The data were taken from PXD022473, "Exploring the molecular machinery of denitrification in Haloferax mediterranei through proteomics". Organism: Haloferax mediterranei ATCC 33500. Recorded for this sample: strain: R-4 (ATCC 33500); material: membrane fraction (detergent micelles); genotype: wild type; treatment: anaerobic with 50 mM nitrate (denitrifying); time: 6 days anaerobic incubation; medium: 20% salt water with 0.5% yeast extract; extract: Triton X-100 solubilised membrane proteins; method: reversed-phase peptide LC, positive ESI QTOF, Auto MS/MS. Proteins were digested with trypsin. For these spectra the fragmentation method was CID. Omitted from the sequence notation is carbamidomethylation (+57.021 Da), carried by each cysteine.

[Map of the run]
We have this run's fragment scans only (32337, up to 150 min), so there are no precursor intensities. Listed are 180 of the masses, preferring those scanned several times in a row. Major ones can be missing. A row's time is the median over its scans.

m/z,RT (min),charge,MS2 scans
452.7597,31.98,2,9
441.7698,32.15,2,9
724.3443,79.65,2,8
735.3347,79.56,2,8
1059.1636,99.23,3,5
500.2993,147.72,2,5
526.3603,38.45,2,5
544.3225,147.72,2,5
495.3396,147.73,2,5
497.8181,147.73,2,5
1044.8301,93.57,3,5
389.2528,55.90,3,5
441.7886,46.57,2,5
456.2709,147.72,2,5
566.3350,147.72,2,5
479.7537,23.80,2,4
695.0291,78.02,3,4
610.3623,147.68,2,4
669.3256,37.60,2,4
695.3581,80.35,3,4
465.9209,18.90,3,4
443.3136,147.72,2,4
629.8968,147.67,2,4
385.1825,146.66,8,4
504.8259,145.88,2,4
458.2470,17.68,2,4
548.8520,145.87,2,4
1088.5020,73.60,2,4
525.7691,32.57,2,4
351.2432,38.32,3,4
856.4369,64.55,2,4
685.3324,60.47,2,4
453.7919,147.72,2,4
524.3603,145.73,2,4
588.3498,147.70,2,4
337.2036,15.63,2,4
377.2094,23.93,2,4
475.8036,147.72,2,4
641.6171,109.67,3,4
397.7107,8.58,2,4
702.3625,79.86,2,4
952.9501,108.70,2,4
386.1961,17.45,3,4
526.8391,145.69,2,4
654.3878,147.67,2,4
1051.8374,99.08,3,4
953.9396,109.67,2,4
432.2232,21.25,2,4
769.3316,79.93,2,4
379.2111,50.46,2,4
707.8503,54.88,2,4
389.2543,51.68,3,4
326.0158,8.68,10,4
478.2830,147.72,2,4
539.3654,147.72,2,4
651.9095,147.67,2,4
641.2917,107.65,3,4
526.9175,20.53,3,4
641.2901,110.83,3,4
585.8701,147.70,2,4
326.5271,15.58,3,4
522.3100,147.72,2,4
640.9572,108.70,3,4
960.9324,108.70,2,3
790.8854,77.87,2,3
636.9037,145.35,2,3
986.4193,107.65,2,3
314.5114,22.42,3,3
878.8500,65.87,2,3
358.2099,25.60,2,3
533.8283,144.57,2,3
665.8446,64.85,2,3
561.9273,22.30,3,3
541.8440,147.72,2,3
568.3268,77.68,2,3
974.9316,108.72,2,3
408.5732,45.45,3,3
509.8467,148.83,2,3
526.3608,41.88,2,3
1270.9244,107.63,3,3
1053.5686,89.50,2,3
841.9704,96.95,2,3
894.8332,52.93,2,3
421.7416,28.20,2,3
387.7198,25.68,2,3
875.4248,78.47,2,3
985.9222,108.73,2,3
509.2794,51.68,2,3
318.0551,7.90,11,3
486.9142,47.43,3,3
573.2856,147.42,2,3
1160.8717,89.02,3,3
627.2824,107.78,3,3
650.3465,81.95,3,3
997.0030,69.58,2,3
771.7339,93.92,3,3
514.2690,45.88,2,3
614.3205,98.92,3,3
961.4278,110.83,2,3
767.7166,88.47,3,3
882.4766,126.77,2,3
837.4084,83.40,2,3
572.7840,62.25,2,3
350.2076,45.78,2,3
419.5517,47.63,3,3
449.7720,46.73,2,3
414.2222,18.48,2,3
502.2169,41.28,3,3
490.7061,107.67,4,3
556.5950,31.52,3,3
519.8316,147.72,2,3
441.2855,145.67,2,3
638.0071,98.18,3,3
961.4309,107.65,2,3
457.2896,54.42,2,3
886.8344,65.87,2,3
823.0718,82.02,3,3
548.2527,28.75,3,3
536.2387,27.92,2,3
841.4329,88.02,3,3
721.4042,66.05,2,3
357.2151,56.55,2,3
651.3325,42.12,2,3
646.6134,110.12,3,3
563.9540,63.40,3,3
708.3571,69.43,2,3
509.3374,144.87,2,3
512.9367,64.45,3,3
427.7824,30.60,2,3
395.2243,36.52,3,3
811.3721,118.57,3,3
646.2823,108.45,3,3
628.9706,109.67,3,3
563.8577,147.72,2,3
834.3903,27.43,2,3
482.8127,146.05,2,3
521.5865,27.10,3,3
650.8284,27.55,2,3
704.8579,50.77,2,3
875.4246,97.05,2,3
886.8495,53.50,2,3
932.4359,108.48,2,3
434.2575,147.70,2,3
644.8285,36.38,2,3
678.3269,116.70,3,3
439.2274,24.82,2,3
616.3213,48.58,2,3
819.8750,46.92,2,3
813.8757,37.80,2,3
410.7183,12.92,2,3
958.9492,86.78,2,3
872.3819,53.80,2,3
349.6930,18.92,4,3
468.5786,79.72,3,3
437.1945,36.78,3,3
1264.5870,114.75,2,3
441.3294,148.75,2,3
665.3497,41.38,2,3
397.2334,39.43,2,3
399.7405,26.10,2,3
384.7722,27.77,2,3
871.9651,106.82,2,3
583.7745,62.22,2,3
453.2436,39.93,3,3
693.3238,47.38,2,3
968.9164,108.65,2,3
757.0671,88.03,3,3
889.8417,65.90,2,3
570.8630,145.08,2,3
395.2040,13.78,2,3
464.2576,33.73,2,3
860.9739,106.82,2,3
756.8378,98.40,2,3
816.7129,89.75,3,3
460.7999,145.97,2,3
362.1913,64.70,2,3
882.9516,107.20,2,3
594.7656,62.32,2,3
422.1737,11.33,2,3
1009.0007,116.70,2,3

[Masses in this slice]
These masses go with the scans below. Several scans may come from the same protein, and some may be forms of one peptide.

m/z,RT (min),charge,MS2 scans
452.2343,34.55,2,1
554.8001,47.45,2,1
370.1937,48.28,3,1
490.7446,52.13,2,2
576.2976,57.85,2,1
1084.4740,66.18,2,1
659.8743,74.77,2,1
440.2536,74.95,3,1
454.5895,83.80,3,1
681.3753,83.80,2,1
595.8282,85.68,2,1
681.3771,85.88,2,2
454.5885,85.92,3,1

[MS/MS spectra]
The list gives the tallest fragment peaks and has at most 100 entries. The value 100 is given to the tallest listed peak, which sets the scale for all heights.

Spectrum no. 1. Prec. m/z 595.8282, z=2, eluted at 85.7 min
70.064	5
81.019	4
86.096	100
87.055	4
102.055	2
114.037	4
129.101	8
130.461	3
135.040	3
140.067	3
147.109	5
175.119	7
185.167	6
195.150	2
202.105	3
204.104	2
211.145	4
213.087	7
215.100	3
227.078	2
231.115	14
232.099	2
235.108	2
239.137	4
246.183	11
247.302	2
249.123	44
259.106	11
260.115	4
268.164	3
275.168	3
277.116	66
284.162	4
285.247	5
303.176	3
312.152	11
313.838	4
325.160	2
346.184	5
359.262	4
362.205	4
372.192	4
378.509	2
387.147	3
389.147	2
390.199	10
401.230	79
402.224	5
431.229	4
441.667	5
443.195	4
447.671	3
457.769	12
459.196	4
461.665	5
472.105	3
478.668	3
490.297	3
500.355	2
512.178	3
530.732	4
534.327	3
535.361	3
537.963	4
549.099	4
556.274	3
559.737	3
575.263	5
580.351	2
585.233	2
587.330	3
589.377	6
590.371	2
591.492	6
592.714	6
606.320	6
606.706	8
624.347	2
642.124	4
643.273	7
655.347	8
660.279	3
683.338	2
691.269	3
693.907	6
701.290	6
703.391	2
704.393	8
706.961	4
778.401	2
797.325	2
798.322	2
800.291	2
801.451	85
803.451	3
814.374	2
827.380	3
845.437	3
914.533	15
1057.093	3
What each peak is:
  70.064 Imm-P
  86.096 Imm-L/I
  102.055 a1
  129.101 y1-H2O
  211.145 internal LP
  213.087 internal PD
  215.100 internal DV
  231.115 internal VM
  246.183 y2
  249.123 a2
  259.106 b2-H2O
  277.116 b2
  312.152 internal PDV
  359.262 y3
  362.205 a3
  372.192 b3-H2O
  390.199 b3
  401.230 y7++
  443.195 internal PDVM
  457.769 y8++
  490.297 y4
  556.274 internal PDVMI
  589.377 y5
  655.347 internal PDVMIV
  683.338 b6-H2O
  704.393 y6
  801.451 y7
  814.374 b7-H2O
  914.533 y8
Proposed peptide: EFLPDVMIVK (confidence 99%)

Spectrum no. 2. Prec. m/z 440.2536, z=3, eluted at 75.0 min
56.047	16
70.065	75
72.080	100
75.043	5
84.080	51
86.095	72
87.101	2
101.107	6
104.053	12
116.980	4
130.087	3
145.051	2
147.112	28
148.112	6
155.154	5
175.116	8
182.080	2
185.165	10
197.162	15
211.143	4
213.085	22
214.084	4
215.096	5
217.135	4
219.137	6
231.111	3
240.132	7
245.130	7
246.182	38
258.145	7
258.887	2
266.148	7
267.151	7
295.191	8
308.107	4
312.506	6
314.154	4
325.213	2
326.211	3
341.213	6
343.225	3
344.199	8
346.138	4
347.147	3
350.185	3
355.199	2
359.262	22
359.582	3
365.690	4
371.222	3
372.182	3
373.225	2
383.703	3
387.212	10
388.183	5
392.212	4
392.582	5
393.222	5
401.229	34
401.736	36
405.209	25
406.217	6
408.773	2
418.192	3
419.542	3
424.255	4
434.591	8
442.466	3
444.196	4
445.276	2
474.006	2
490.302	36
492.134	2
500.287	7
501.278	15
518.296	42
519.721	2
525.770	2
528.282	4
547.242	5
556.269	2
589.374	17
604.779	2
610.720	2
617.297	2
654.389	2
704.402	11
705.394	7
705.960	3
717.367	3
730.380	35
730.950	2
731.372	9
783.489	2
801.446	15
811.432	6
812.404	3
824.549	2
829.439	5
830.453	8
Compared with scan 1, this peptide measures about 128.10 Da heavier. Recurring here: that scan's y2, y3, y4, y5, y6, y7 and y7++. Moved by the same mass: that scan's b2 to 405.209 (b3 here), b3 to 518.296 (b4 here).
What each peak is:
  70.065 Imm-P
  72.080 Imm-V
  84.080 Imm-K-NH3
  86.095 Imm-L/I
  101.107 a1
  104.053 Imm-M
  130.087 y1-NH3
  147.112 y1
  211.143 internal LP
  213.085 internal PD
  217.135 internal MI-CO
  240.132 b2-H2O
  245.130 internal MI
  246.182 y2
  258.145 b2
  295.191 y5++
  344.199 internal VMI
  359.262 y3
  365.690 b6++
  388.183 b3-NH3
  401.229 y7++
  405.209 b3
  406.217 b7-H2O++
  490.302 y4
  500.287 b4-H2O
  501.278 b4-NH3
  518.296 b4
  528.282 b9-H2O++
  589.374 y5
  704.402 y6
  730.380 b6
  801.446 y7
  811.432 b7-H2O
  812.404 b7-NH3
  829.439 b7
Proposed peptide: KEFLPDVMIVK (confidence 99%)

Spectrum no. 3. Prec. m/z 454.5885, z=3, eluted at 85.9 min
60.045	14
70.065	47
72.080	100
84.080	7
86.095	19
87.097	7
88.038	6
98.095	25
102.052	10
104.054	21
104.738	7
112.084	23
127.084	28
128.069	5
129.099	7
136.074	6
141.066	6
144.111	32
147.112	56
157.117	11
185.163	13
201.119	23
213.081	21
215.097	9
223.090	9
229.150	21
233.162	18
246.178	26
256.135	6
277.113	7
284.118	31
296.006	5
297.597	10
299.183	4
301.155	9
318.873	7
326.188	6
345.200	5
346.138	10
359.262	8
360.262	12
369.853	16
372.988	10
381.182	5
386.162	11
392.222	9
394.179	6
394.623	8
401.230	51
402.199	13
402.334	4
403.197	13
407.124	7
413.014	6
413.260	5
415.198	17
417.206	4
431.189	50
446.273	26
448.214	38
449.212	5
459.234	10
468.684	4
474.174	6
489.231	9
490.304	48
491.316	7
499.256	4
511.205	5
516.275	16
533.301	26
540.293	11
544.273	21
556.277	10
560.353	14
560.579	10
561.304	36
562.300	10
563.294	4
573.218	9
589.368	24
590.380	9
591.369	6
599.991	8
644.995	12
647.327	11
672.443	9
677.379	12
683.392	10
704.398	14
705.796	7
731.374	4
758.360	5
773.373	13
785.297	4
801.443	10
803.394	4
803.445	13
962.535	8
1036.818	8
Against scan 2, this peptide measures about 43.00 Da heavier. Shared peaks include scan 2's y1, y2, y3, y4, y5, y6, y7 and y7++. Moved by the same mass: scan 2's b2 to 301.155, b3 to 448.214, b4 to 561.304, b6 to 773.373.
What each peak is:
  70.065 Imm-P
  72.080 Imm-V
  84.080 Imm-K-NH3
  86.095 Imm-L/I
  88.038 Imm-D
  104.054 Imm-M
  144.111 a1
  147.112 y1
  229.150 y2-NH3
  246.178 y2
  284.118 b2-NH3
  301.155 b2
  346.138 internal DVM
  359.262 y3
  392.222 y7-H2O++
  401.230 y7++
  431.189 b3-NH3
  448.214 b3
  490.304 y4
  533.301 a4
  544.273 b4-NH3
  556.277 internal PDVMI
  561.304 b4
  589.368 y5
  704.398 y6
  773.373 b6
  801.443 y7
Proposed peptide: [Carbamyl]-KEFLPDVMIVK (confidence 80%); K[Carbamyl]EFLPDVMIVK (confidence 10%)

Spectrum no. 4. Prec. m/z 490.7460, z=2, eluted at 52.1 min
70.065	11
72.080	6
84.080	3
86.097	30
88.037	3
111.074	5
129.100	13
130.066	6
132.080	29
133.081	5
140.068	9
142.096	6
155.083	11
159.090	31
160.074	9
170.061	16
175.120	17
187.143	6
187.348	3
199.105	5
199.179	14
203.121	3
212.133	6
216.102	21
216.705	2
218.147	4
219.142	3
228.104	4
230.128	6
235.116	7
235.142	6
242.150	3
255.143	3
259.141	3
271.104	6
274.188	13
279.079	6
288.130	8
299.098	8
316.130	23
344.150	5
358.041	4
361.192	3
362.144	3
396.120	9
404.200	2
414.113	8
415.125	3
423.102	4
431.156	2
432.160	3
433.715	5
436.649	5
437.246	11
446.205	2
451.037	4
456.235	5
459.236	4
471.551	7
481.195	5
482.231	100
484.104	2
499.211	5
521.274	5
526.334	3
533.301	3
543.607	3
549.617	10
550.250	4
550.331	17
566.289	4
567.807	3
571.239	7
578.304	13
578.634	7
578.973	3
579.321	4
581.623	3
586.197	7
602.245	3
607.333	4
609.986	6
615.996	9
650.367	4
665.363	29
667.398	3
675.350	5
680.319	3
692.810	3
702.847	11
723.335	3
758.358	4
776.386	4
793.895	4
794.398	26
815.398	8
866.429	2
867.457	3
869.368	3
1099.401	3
What each peak is:
  72.080 Imm-V
  86.097 Imm-L/I
  159.090 Imm-W
  175.120 y1
  274.188 y2
  288.130 a2
  316.130 b2
  431.156 b3
  437.246 y3
  482.231 parent-NH3++
  533.301 y4-NH3
  550.331 y4
  665.363 y5
  776.386 y6-H2O
  794.398 y6
Proposed peptide: WEDLYVR (confidence 99%)

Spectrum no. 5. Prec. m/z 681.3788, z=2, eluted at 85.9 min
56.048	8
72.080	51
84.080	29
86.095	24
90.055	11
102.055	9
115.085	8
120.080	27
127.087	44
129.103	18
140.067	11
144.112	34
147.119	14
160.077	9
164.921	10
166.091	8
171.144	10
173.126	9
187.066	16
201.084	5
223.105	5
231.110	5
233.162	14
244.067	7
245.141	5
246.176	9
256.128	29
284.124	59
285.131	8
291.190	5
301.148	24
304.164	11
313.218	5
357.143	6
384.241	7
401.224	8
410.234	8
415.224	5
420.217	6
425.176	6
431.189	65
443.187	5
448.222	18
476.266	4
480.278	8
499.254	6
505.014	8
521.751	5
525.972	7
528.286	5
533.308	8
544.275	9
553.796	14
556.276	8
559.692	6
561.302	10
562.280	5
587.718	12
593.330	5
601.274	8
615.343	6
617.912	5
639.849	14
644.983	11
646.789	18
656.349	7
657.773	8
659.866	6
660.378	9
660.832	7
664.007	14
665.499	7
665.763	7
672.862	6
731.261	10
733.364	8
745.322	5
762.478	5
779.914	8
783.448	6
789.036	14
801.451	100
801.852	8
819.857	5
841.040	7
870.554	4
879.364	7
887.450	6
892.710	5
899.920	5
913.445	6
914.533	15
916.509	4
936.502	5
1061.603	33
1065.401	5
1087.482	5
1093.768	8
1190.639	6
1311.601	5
What each peak is:
  72.080 Imm-V
  84.080 Imm-K-NH3
  86.095 Imm-L/I
  102.055 Imm-E
  120.080 Imm-F
  129.103 y1-H2O
  144.112 a1
  284.124 b2-NH3
  301.148 b2
  401.224 y7++
  420.217 a3
  431.189 b3-NH3
  448.222 b3
  533.308 a4
  544.275 b4-NH3
  556.276 internal PDVMI
  561.302 b4
  672.862 parent-NH3++
  783.448 y7-H2O
  801.451 y7
  914.533 y8
  1061.603 y9
  1190.639 y10
Proposed peptide: K[Carbamyl]EFLPDVMIVK (confidence 40%)

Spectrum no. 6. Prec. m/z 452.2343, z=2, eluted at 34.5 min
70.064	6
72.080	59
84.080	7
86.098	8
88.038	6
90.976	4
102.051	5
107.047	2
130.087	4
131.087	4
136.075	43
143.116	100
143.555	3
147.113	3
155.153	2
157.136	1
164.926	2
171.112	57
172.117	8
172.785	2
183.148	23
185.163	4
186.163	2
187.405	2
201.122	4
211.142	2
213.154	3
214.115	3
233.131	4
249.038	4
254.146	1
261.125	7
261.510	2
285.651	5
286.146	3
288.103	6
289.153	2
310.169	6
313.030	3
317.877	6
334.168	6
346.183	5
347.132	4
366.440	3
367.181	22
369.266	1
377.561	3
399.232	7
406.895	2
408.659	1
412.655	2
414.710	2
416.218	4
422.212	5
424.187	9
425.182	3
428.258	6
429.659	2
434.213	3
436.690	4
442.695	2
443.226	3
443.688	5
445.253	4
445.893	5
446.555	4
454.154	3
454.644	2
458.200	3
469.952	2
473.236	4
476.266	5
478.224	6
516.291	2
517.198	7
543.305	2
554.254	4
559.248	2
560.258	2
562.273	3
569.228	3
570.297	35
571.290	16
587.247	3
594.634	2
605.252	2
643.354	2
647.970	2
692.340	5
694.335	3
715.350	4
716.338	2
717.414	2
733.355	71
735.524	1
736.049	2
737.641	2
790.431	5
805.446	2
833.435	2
What each peak is:
  70.064 Imm-P
  72.080 Imm-V
  84.080 Imm-K-NH3
  130.087 y1-NH3
  136.075 Imm-Y
  143.116 a2
  147.113 y1
  171.112 b2
  172.117 b2 isotope
  261.125 internal YP
  285.651 y4++
  367.181 y5++
  424.187 internal YPY
  443.226 parent-H2O++
  473.236 y3
  570.297 y4
  587.247 internal YPYY
  716.338 y5-NH3
  733.355 y5
Proposed peptide: AVYPYYK (confidence 90%)

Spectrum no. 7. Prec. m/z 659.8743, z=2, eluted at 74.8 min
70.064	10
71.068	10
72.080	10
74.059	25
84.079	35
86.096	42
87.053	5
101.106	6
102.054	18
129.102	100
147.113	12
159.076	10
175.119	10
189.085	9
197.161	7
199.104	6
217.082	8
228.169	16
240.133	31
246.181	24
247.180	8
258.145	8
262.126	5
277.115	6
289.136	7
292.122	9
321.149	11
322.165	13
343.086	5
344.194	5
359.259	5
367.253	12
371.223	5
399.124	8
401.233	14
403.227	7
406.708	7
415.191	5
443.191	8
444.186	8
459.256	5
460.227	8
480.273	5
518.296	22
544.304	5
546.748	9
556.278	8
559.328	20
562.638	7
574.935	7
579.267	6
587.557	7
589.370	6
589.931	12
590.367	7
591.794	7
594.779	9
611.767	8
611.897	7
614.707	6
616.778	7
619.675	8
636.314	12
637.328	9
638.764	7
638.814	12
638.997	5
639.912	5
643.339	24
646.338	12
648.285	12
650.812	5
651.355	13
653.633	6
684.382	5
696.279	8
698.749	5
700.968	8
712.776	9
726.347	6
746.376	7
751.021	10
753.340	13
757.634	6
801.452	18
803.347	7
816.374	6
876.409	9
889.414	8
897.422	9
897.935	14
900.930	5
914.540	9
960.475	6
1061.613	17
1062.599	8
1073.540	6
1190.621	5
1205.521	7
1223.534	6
Same neutral mass as scan 2, in a different charge state and at about the same time. The peaks in common include that scan's b2, b4, y1, y2, y3, y5, y7 and y7++.
What each peak is:
  70.064 Imm-P
  72.080 Imm-V
  84.079 Imm-K-NH3
  86.096 Imm-L/I
  101.106 a1
  102.054 Imm-E
  129.102 y1-H2O
  147.113 y1
  228.169 y2-H2O
  240.133 b2-H2O
  246.181 y2
  258.145 b2
  344.194 y6-NH3++
  359.259 y3
  401.233 y7++
  406.708 b7-NH3++
  518.296 b4
  556.278 internal PDVMI
  589.370 y5
  651.355 parent-NH3++
  801.452 y7
  914.540 y8
  960.475 b8
  1061.613 y9
Proposed peptide: KEFLPDVMIVK (confidence 99%)

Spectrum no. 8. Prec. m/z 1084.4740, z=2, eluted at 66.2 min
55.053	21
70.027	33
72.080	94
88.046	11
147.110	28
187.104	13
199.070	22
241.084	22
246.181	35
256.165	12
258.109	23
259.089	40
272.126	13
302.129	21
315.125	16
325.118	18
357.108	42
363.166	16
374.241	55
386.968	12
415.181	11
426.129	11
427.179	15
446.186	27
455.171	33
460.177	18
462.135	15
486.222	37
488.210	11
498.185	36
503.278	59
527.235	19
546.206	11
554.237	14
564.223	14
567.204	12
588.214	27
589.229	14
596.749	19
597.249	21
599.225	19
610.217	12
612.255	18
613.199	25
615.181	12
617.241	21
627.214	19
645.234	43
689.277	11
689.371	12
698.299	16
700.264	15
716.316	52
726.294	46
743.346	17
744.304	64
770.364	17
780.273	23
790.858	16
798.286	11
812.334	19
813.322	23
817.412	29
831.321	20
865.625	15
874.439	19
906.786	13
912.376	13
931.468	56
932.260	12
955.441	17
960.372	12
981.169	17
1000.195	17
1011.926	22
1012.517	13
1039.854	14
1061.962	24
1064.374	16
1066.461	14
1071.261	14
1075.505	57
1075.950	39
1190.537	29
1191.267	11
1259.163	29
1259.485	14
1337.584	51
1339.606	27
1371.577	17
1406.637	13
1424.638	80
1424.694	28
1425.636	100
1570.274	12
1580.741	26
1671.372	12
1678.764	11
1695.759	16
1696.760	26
What each peak is:
  72.080 Imm-V
  241.084 b2-H2O
  246.181 y2
  258.109 internal EQ
  259.089 b2
  374.241 y3
  455.171 b4-H2O
  503.278 y4
  588.214 b5
  617.241 a6
  627.214 b6-H2O
  645.234 b6
  689.371 y5
  726.294 b7-H2O
  744.304 b7
  790.858 y16++
  813.322 b8-H2O
  817.412 y7
  831.321 b8
  874.439 y8
  931.468 y9
  955.441 y19++
  1075.505 y11
  1075.950 parent-NH3++
  1190.537 y12
  1406.637 y14-H2O
  1424.638 y14
  1425.636 y14 isotope
  1580.741 y16
  1678.764 y17-NH3
  1695.759 y17
  1696.760 y17 isotope
Proposed peptide: EEDVDGVSFDGSGGGAWEQVK (confidence 99%)

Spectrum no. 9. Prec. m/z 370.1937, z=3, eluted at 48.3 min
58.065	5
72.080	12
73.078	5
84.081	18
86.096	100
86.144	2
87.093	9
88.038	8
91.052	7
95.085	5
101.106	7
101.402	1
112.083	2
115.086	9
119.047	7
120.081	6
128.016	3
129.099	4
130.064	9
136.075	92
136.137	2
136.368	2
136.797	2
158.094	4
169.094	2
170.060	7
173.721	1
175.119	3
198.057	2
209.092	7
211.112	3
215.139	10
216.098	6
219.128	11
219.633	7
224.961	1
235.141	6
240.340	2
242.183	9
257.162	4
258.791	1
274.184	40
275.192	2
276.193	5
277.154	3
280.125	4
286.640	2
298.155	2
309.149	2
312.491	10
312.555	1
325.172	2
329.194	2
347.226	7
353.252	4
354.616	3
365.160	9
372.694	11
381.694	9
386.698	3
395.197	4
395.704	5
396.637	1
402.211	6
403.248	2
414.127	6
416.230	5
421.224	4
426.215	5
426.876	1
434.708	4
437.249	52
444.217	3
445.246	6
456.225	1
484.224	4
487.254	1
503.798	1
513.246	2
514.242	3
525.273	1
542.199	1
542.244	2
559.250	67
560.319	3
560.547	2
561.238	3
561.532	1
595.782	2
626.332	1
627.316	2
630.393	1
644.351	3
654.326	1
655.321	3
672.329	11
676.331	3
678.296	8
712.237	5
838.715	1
Against scan 4, this peptide measures about 128.08 Da heavier. Recurring here: that scan's y1, y2 and y3. Shifted by that mass: scan 4's b2 to 444.217 (b3 here), b3 to 559.250 (b4 here).
What each peak is:
  72.080 Imm-V
  84.081 Imm-K-NH3
  86.096 Imm-L/I
  88.038 Imm-D
  101.106 a1
  136.075 Imm-Y
  158.094 b2++
  175.119 y1
  219.128 y3++
  257.162 y2-NH3
  274.184 y2
  277.154 internal LY
  280.125 b4++
  298.155 b2-NH3
  416.230 a3
  426.215 b3-H2O
  437.249 y3
  444.217 b3
  559.250 b4
  654.326 b5-H2O
  655.321 b5-NH3
  672.329 b5
Proposed peptide: KWEDLYVR (confidence 85%)

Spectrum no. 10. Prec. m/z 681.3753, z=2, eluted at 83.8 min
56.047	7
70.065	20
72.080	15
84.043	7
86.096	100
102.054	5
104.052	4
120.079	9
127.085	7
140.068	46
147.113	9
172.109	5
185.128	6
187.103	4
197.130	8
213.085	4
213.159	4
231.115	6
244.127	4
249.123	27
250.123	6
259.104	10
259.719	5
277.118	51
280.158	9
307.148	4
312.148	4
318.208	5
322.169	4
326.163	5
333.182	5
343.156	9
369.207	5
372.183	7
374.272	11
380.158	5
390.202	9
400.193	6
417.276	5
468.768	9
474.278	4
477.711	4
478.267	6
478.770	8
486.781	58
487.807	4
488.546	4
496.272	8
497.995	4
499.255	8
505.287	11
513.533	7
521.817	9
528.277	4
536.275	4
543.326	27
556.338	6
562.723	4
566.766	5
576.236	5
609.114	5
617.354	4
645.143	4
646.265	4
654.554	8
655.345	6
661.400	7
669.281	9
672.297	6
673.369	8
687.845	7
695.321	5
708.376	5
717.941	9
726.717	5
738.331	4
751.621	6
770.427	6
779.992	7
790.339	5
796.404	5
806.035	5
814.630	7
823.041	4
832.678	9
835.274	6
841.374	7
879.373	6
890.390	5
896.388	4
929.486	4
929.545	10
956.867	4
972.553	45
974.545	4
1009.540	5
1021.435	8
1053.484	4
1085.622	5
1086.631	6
Relative to scan 1, this peptide measures about 171.09 Da heavier. Shared peaks include that scan's b2 and b3. Shifted by that mass, divided by the ion's charge: scan 1's y2 to 417.276 (y3 here), y4 to 661.400 (y5 here), y7 to 972.553 (y8 here), y7++ to 486.781 (y8++ here), y8 to 1085.622 (y9 here).
What each peak is:
  70.065 Imm-P
  72.080 Imm-V
  84.043 Imm-E-H2O
  86.096 Imm-L/I
  102.054 a1
  104.052 Imm-M
  120.079 Imm-F
  147.113 y1
  213.085 internal PD
  213.159 internal IV
  231.115 internal VM
  249.123 a2
  259.104 b2-H2O
  277.118 b2
  318.208 y2
  390.202 b3
  417.276 y3
  478.267 y8-NH3++
  486.781 y8++
  543.326 y9++
  655.345 internal PDVMIV
  661.400 y5
  972.553 y8
  1085.622 y9
  1086.631 y9 isotope
Proposed peptide: EFLPDVMIVK[Carbamyl]K (confidence 85%); EFLPDVMIVKK[Carbamyl] (confidence 5%)

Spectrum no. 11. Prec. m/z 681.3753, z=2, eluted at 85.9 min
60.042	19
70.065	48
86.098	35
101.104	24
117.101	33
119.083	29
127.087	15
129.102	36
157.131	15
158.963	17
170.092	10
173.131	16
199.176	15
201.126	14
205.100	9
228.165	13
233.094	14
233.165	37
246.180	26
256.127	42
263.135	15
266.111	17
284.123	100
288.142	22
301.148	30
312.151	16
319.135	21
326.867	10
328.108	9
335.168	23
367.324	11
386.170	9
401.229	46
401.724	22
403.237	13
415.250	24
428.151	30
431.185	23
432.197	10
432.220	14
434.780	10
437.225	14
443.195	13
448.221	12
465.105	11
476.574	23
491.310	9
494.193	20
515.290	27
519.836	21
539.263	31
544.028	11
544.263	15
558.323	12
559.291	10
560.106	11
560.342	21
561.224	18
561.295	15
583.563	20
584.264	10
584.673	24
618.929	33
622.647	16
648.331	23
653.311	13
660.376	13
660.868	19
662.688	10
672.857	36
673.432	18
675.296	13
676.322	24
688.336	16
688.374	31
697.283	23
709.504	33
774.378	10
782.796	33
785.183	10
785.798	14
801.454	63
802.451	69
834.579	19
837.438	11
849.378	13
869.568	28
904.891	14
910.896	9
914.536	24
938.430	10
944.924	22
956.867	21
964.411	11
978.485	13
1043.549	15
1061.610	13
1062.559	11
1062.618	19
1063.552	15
What each peak is: no ion series assigned
Proposed peptide: unassigned

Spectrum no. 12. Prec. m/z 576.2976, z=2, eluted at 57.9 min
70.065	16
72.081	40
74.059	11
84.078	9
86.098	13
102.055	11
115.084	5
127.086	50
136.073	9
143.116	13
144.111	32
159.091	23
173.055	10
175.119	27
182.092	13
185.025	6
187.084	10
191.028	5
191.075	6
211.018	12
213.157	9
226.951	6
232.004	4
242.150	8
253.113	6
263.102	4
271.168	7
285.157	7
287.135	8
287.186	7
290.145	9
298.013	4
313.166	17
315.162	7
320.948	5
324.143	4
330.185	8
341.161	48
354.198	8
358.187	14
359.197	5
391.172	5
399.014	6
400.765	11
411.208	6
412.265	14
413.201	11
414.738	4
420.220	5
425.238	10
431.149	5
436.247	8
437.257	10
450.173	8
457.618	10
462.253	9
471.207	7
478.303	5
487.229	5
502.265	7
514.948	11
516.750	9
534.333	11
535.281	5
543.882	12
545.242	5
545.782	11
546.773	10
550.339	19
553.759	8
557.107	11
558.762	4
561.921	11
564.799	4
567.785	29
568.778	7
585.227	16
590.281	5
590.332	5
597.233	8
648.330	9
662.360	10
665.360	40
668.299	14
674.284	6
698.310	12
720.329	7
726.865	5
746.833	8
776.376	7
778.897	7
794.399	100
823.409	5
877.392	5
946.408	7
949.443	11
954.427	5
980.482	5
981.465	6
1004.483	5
Relative to scan 4, the neutral mass is about 171.10 Da heavier. Recurring here: scan 4's y1, y4, y5 and y6. Shifted by that mass: that scan's b2 to 487.229 (b3 here).
What each peak is:
  72.081 Imm-V
  86.098 Imm-L/I
  102.055 Imm-E
  136.073 Imm-Y
  144.111 a1
  159.091 Imm-W
  175.119 y1
  341.161 b2-NH3
  358.187 b2
  420.220 y3-NH3
  487.229 b3
  550.339 y4
  567.785 parent-NH3++
  585.227 b4-NH3
  648.330 y5-NH3
  665.360 y5
  698.310 b5-NH3
  794.399 y6
  980.482 y7
Proposed peptide: K[Carbamyl]WEDLYVR (confidence 90%)

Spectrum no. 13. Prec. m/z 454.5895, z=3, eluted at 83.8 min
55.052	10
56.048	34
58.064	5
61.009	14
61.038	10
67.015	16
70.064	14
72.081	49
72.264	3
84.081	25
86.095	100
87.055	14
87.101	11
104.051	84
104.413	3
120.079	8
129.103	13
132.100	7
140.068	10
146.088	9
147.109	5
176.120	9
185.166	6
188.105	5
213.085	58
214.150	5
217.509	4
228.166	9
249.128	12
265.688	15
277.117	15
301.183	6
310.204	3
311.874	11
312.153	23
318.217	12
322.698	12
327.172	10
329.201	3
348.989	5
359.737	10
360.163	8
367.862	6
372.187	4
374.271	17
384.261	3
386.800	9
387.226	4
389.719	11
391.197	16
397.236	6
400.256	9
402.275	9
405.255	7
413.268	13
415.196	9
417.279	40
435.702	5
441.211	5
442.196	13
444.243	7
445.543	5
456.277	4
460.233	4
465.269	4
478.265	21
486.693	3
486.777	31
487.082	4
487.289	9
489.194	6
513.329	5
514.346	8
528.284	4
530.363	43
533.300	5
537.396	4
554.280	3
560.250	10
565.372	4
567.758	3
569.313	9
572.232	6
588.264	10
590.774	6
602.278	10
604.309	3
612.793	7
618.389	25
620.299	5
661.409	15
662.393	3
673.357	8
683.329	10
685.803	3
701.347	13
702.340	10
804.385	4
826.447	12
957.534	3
Same neutral mass as scan 10, at another charge and at about the same time. Recurring here: that scan's b2, y3, y5 and y8++.
What each peak is:
  70.064 Imm-P
  72.081 Imm-V
  84.081 Imm-K-NH3
  86.095 Imm-L/I
  104.051 Imm-M
  120.079 Imm-F
  129.103 y1-H2O
  213.085 internal PD
  265.688 y4++
  277.117 b2
  301.183 y2-NH3
  312.153 internal PDV
  372.187 b3-H2O
  384.261 internal IVK[Carbamyl]
  400.256 y3-NH3
  417.279 y3
  478.265 y8-NH3++
  486.777 y8++
  530.363 y4
  602.278 b5
  661.409 y5
  683.329 b6-H2O
  701.347 b6
Proposed peptide: EFLPDVMIVK[Carbamyl]K (confidence 85%); EFLPDVMIVKK[Carbamyl] (confidence 5%)

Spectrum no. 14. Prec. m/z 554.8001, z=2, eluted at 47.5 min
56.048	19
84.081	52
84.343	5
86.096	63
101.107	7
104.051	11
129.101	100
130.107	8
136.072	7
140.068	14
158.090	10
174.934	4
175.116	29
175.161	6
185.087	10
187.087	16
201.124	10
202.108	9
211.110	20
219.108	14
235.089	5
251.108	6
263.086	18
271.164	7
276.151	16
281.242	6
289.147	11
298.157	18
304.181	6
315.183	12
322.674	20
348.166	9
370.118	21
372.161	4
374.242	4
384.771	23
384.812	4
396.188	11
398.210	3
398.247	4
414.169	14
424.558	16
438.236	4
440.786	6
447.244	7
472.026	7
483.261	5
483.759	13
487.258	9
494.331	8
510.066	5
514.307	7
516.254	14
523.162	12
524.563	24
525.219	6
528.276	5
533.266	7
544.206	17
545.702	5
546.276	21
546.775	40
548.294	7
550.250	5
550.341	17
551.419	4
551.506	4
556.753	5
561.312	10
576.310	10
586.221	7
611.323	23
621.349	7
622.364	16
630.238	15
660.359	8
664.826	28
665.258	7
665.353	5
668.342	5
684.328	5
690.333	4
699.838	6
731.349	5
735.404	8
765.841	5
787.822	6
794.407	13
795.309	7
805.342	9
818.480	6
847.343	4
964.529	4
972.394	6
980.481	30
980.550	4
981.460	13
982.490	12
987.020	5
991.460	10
Relative to scan 12, the neutral mass is about 42.99 Da lighter. Shared peaks include scan 12's y1, y4, y5, y6 and y7.
What each peak is:
  84.081 Imm-K-NH3
  86.096 Imm-L/I
  101.107 a1
  158.090 y1-NH3
  175.116 y1
  298.157 b2-NH3
  315.183 b2
  546.276 parent-NH3++
  550.341 y4
  665.353 y5
  794.407 y6
  980.481 y7
Proposed peptide: KWEDLYVR (confidence 90%)

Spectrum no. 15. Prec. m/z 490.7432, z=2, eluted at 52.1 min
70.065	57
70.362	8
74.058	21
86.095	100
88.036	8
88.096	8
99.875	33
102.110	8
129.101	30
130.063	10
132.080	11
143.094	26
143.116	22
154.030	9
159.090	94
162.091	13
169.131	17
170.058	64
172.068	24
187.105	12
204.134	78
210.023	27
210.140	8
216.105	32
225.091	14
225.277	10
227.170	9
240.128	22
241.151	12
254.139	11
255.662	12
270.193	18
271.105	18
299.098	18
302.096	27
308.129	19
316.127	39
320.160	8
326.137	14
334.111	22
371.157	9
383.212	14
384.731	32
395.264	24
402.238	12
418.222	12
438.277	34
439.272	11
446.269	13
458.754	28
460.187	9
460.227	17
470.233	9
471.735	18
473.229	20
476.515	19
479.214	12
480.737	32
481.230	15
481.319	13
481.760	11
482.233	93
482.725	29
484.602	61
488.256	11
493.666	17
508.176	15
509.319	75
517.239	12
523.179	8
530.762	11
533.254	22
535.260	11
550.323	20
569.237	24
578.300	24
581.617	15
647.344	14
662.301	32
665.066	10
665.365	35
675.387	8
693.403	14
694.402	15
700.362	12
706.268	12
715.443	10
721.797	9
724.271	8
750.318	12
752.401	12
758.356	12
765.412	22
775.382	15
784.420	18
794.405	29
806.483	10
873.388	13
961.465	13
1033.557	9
Same precursor as scan 4 and at about the same time. Recurring here: scan 4's b2, y5 and y6.
What each peak is:
  86.095 Imm-L/I
  159.090 Imm-W
  316.127 b2
  482.233 parent-NH3++
  647.344 y5-H2O
  665.365 y5
  794.405 y6
Proposed peptide: WEDLYVR (confidence 55%)
Another precursor seems to contribute: RLPAAPSLEDVDGK/3 at m/z 489.93, with y2 204.134, b2 270.193, b5 509.319, y5 533.254, y6 662.301, b7 693.403, y7 775.382, b8 806.483

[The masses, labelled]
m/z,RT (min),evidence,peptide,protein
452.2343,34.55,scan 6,AVYPYYK,Uncharacterized protein (I3R2S5)
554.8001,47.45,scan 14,KWEDLYVR,Uncharacterized protein (I3R2S5)
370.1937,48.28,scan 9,KWEDLYVR,Uncharacterized protein (I3R2S5)
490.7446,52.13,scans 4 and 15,WEDLYVR,Uncharacterized protein (I3R2S5)
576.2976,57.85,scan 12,K[Carbamyl]WEDLYVR,Uncharacterized protein (I3R2S5)
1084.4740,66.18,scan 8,EEDVDGVSFDGSGGGAWEQVK,Uncharacterized protein (I3R2S5)
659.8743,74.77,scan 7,KEFLPDVMIVK,Uncharacterized protein (I3R2S5)
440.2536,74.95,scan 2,KEFLPDVMIVK,Uncharacterized protein (I3R2S5)
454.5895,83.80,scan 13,EFLPDVMIVK[Carbamyl]K (site uncertain),Uncharacterized protein (I3R2S5)
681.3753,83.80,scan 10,EFLPDVMIVK[Carbamyl]K (site uncertain),Uncharacterized protein (I3R2S5)
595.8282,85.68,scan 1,EFLPDVMIVK,Uncharacterized protein (I3R2S5)
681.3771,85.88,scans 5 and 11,K[Carbamyl]EFLPDVMIVK (only a guess),"Uncharacterized protein (I3R2S5), if the peptide is right"
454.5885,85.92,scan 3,[Carbamyl]-KEFLPDVMIVK (site uncertain),Uncharacterized protein (I3R2S5)

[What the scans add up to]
- Scans 1, 2, 3, 4, 6, 7, 8, 9, 10, 12, 13 and 14: 7 peptides of Uncharacterized protein (HFX_0813, I3R2S5). These scans cover residues 79-90, 94-122 and 124-130 of its 131 residues. Scans 5 and 15 may belong here too.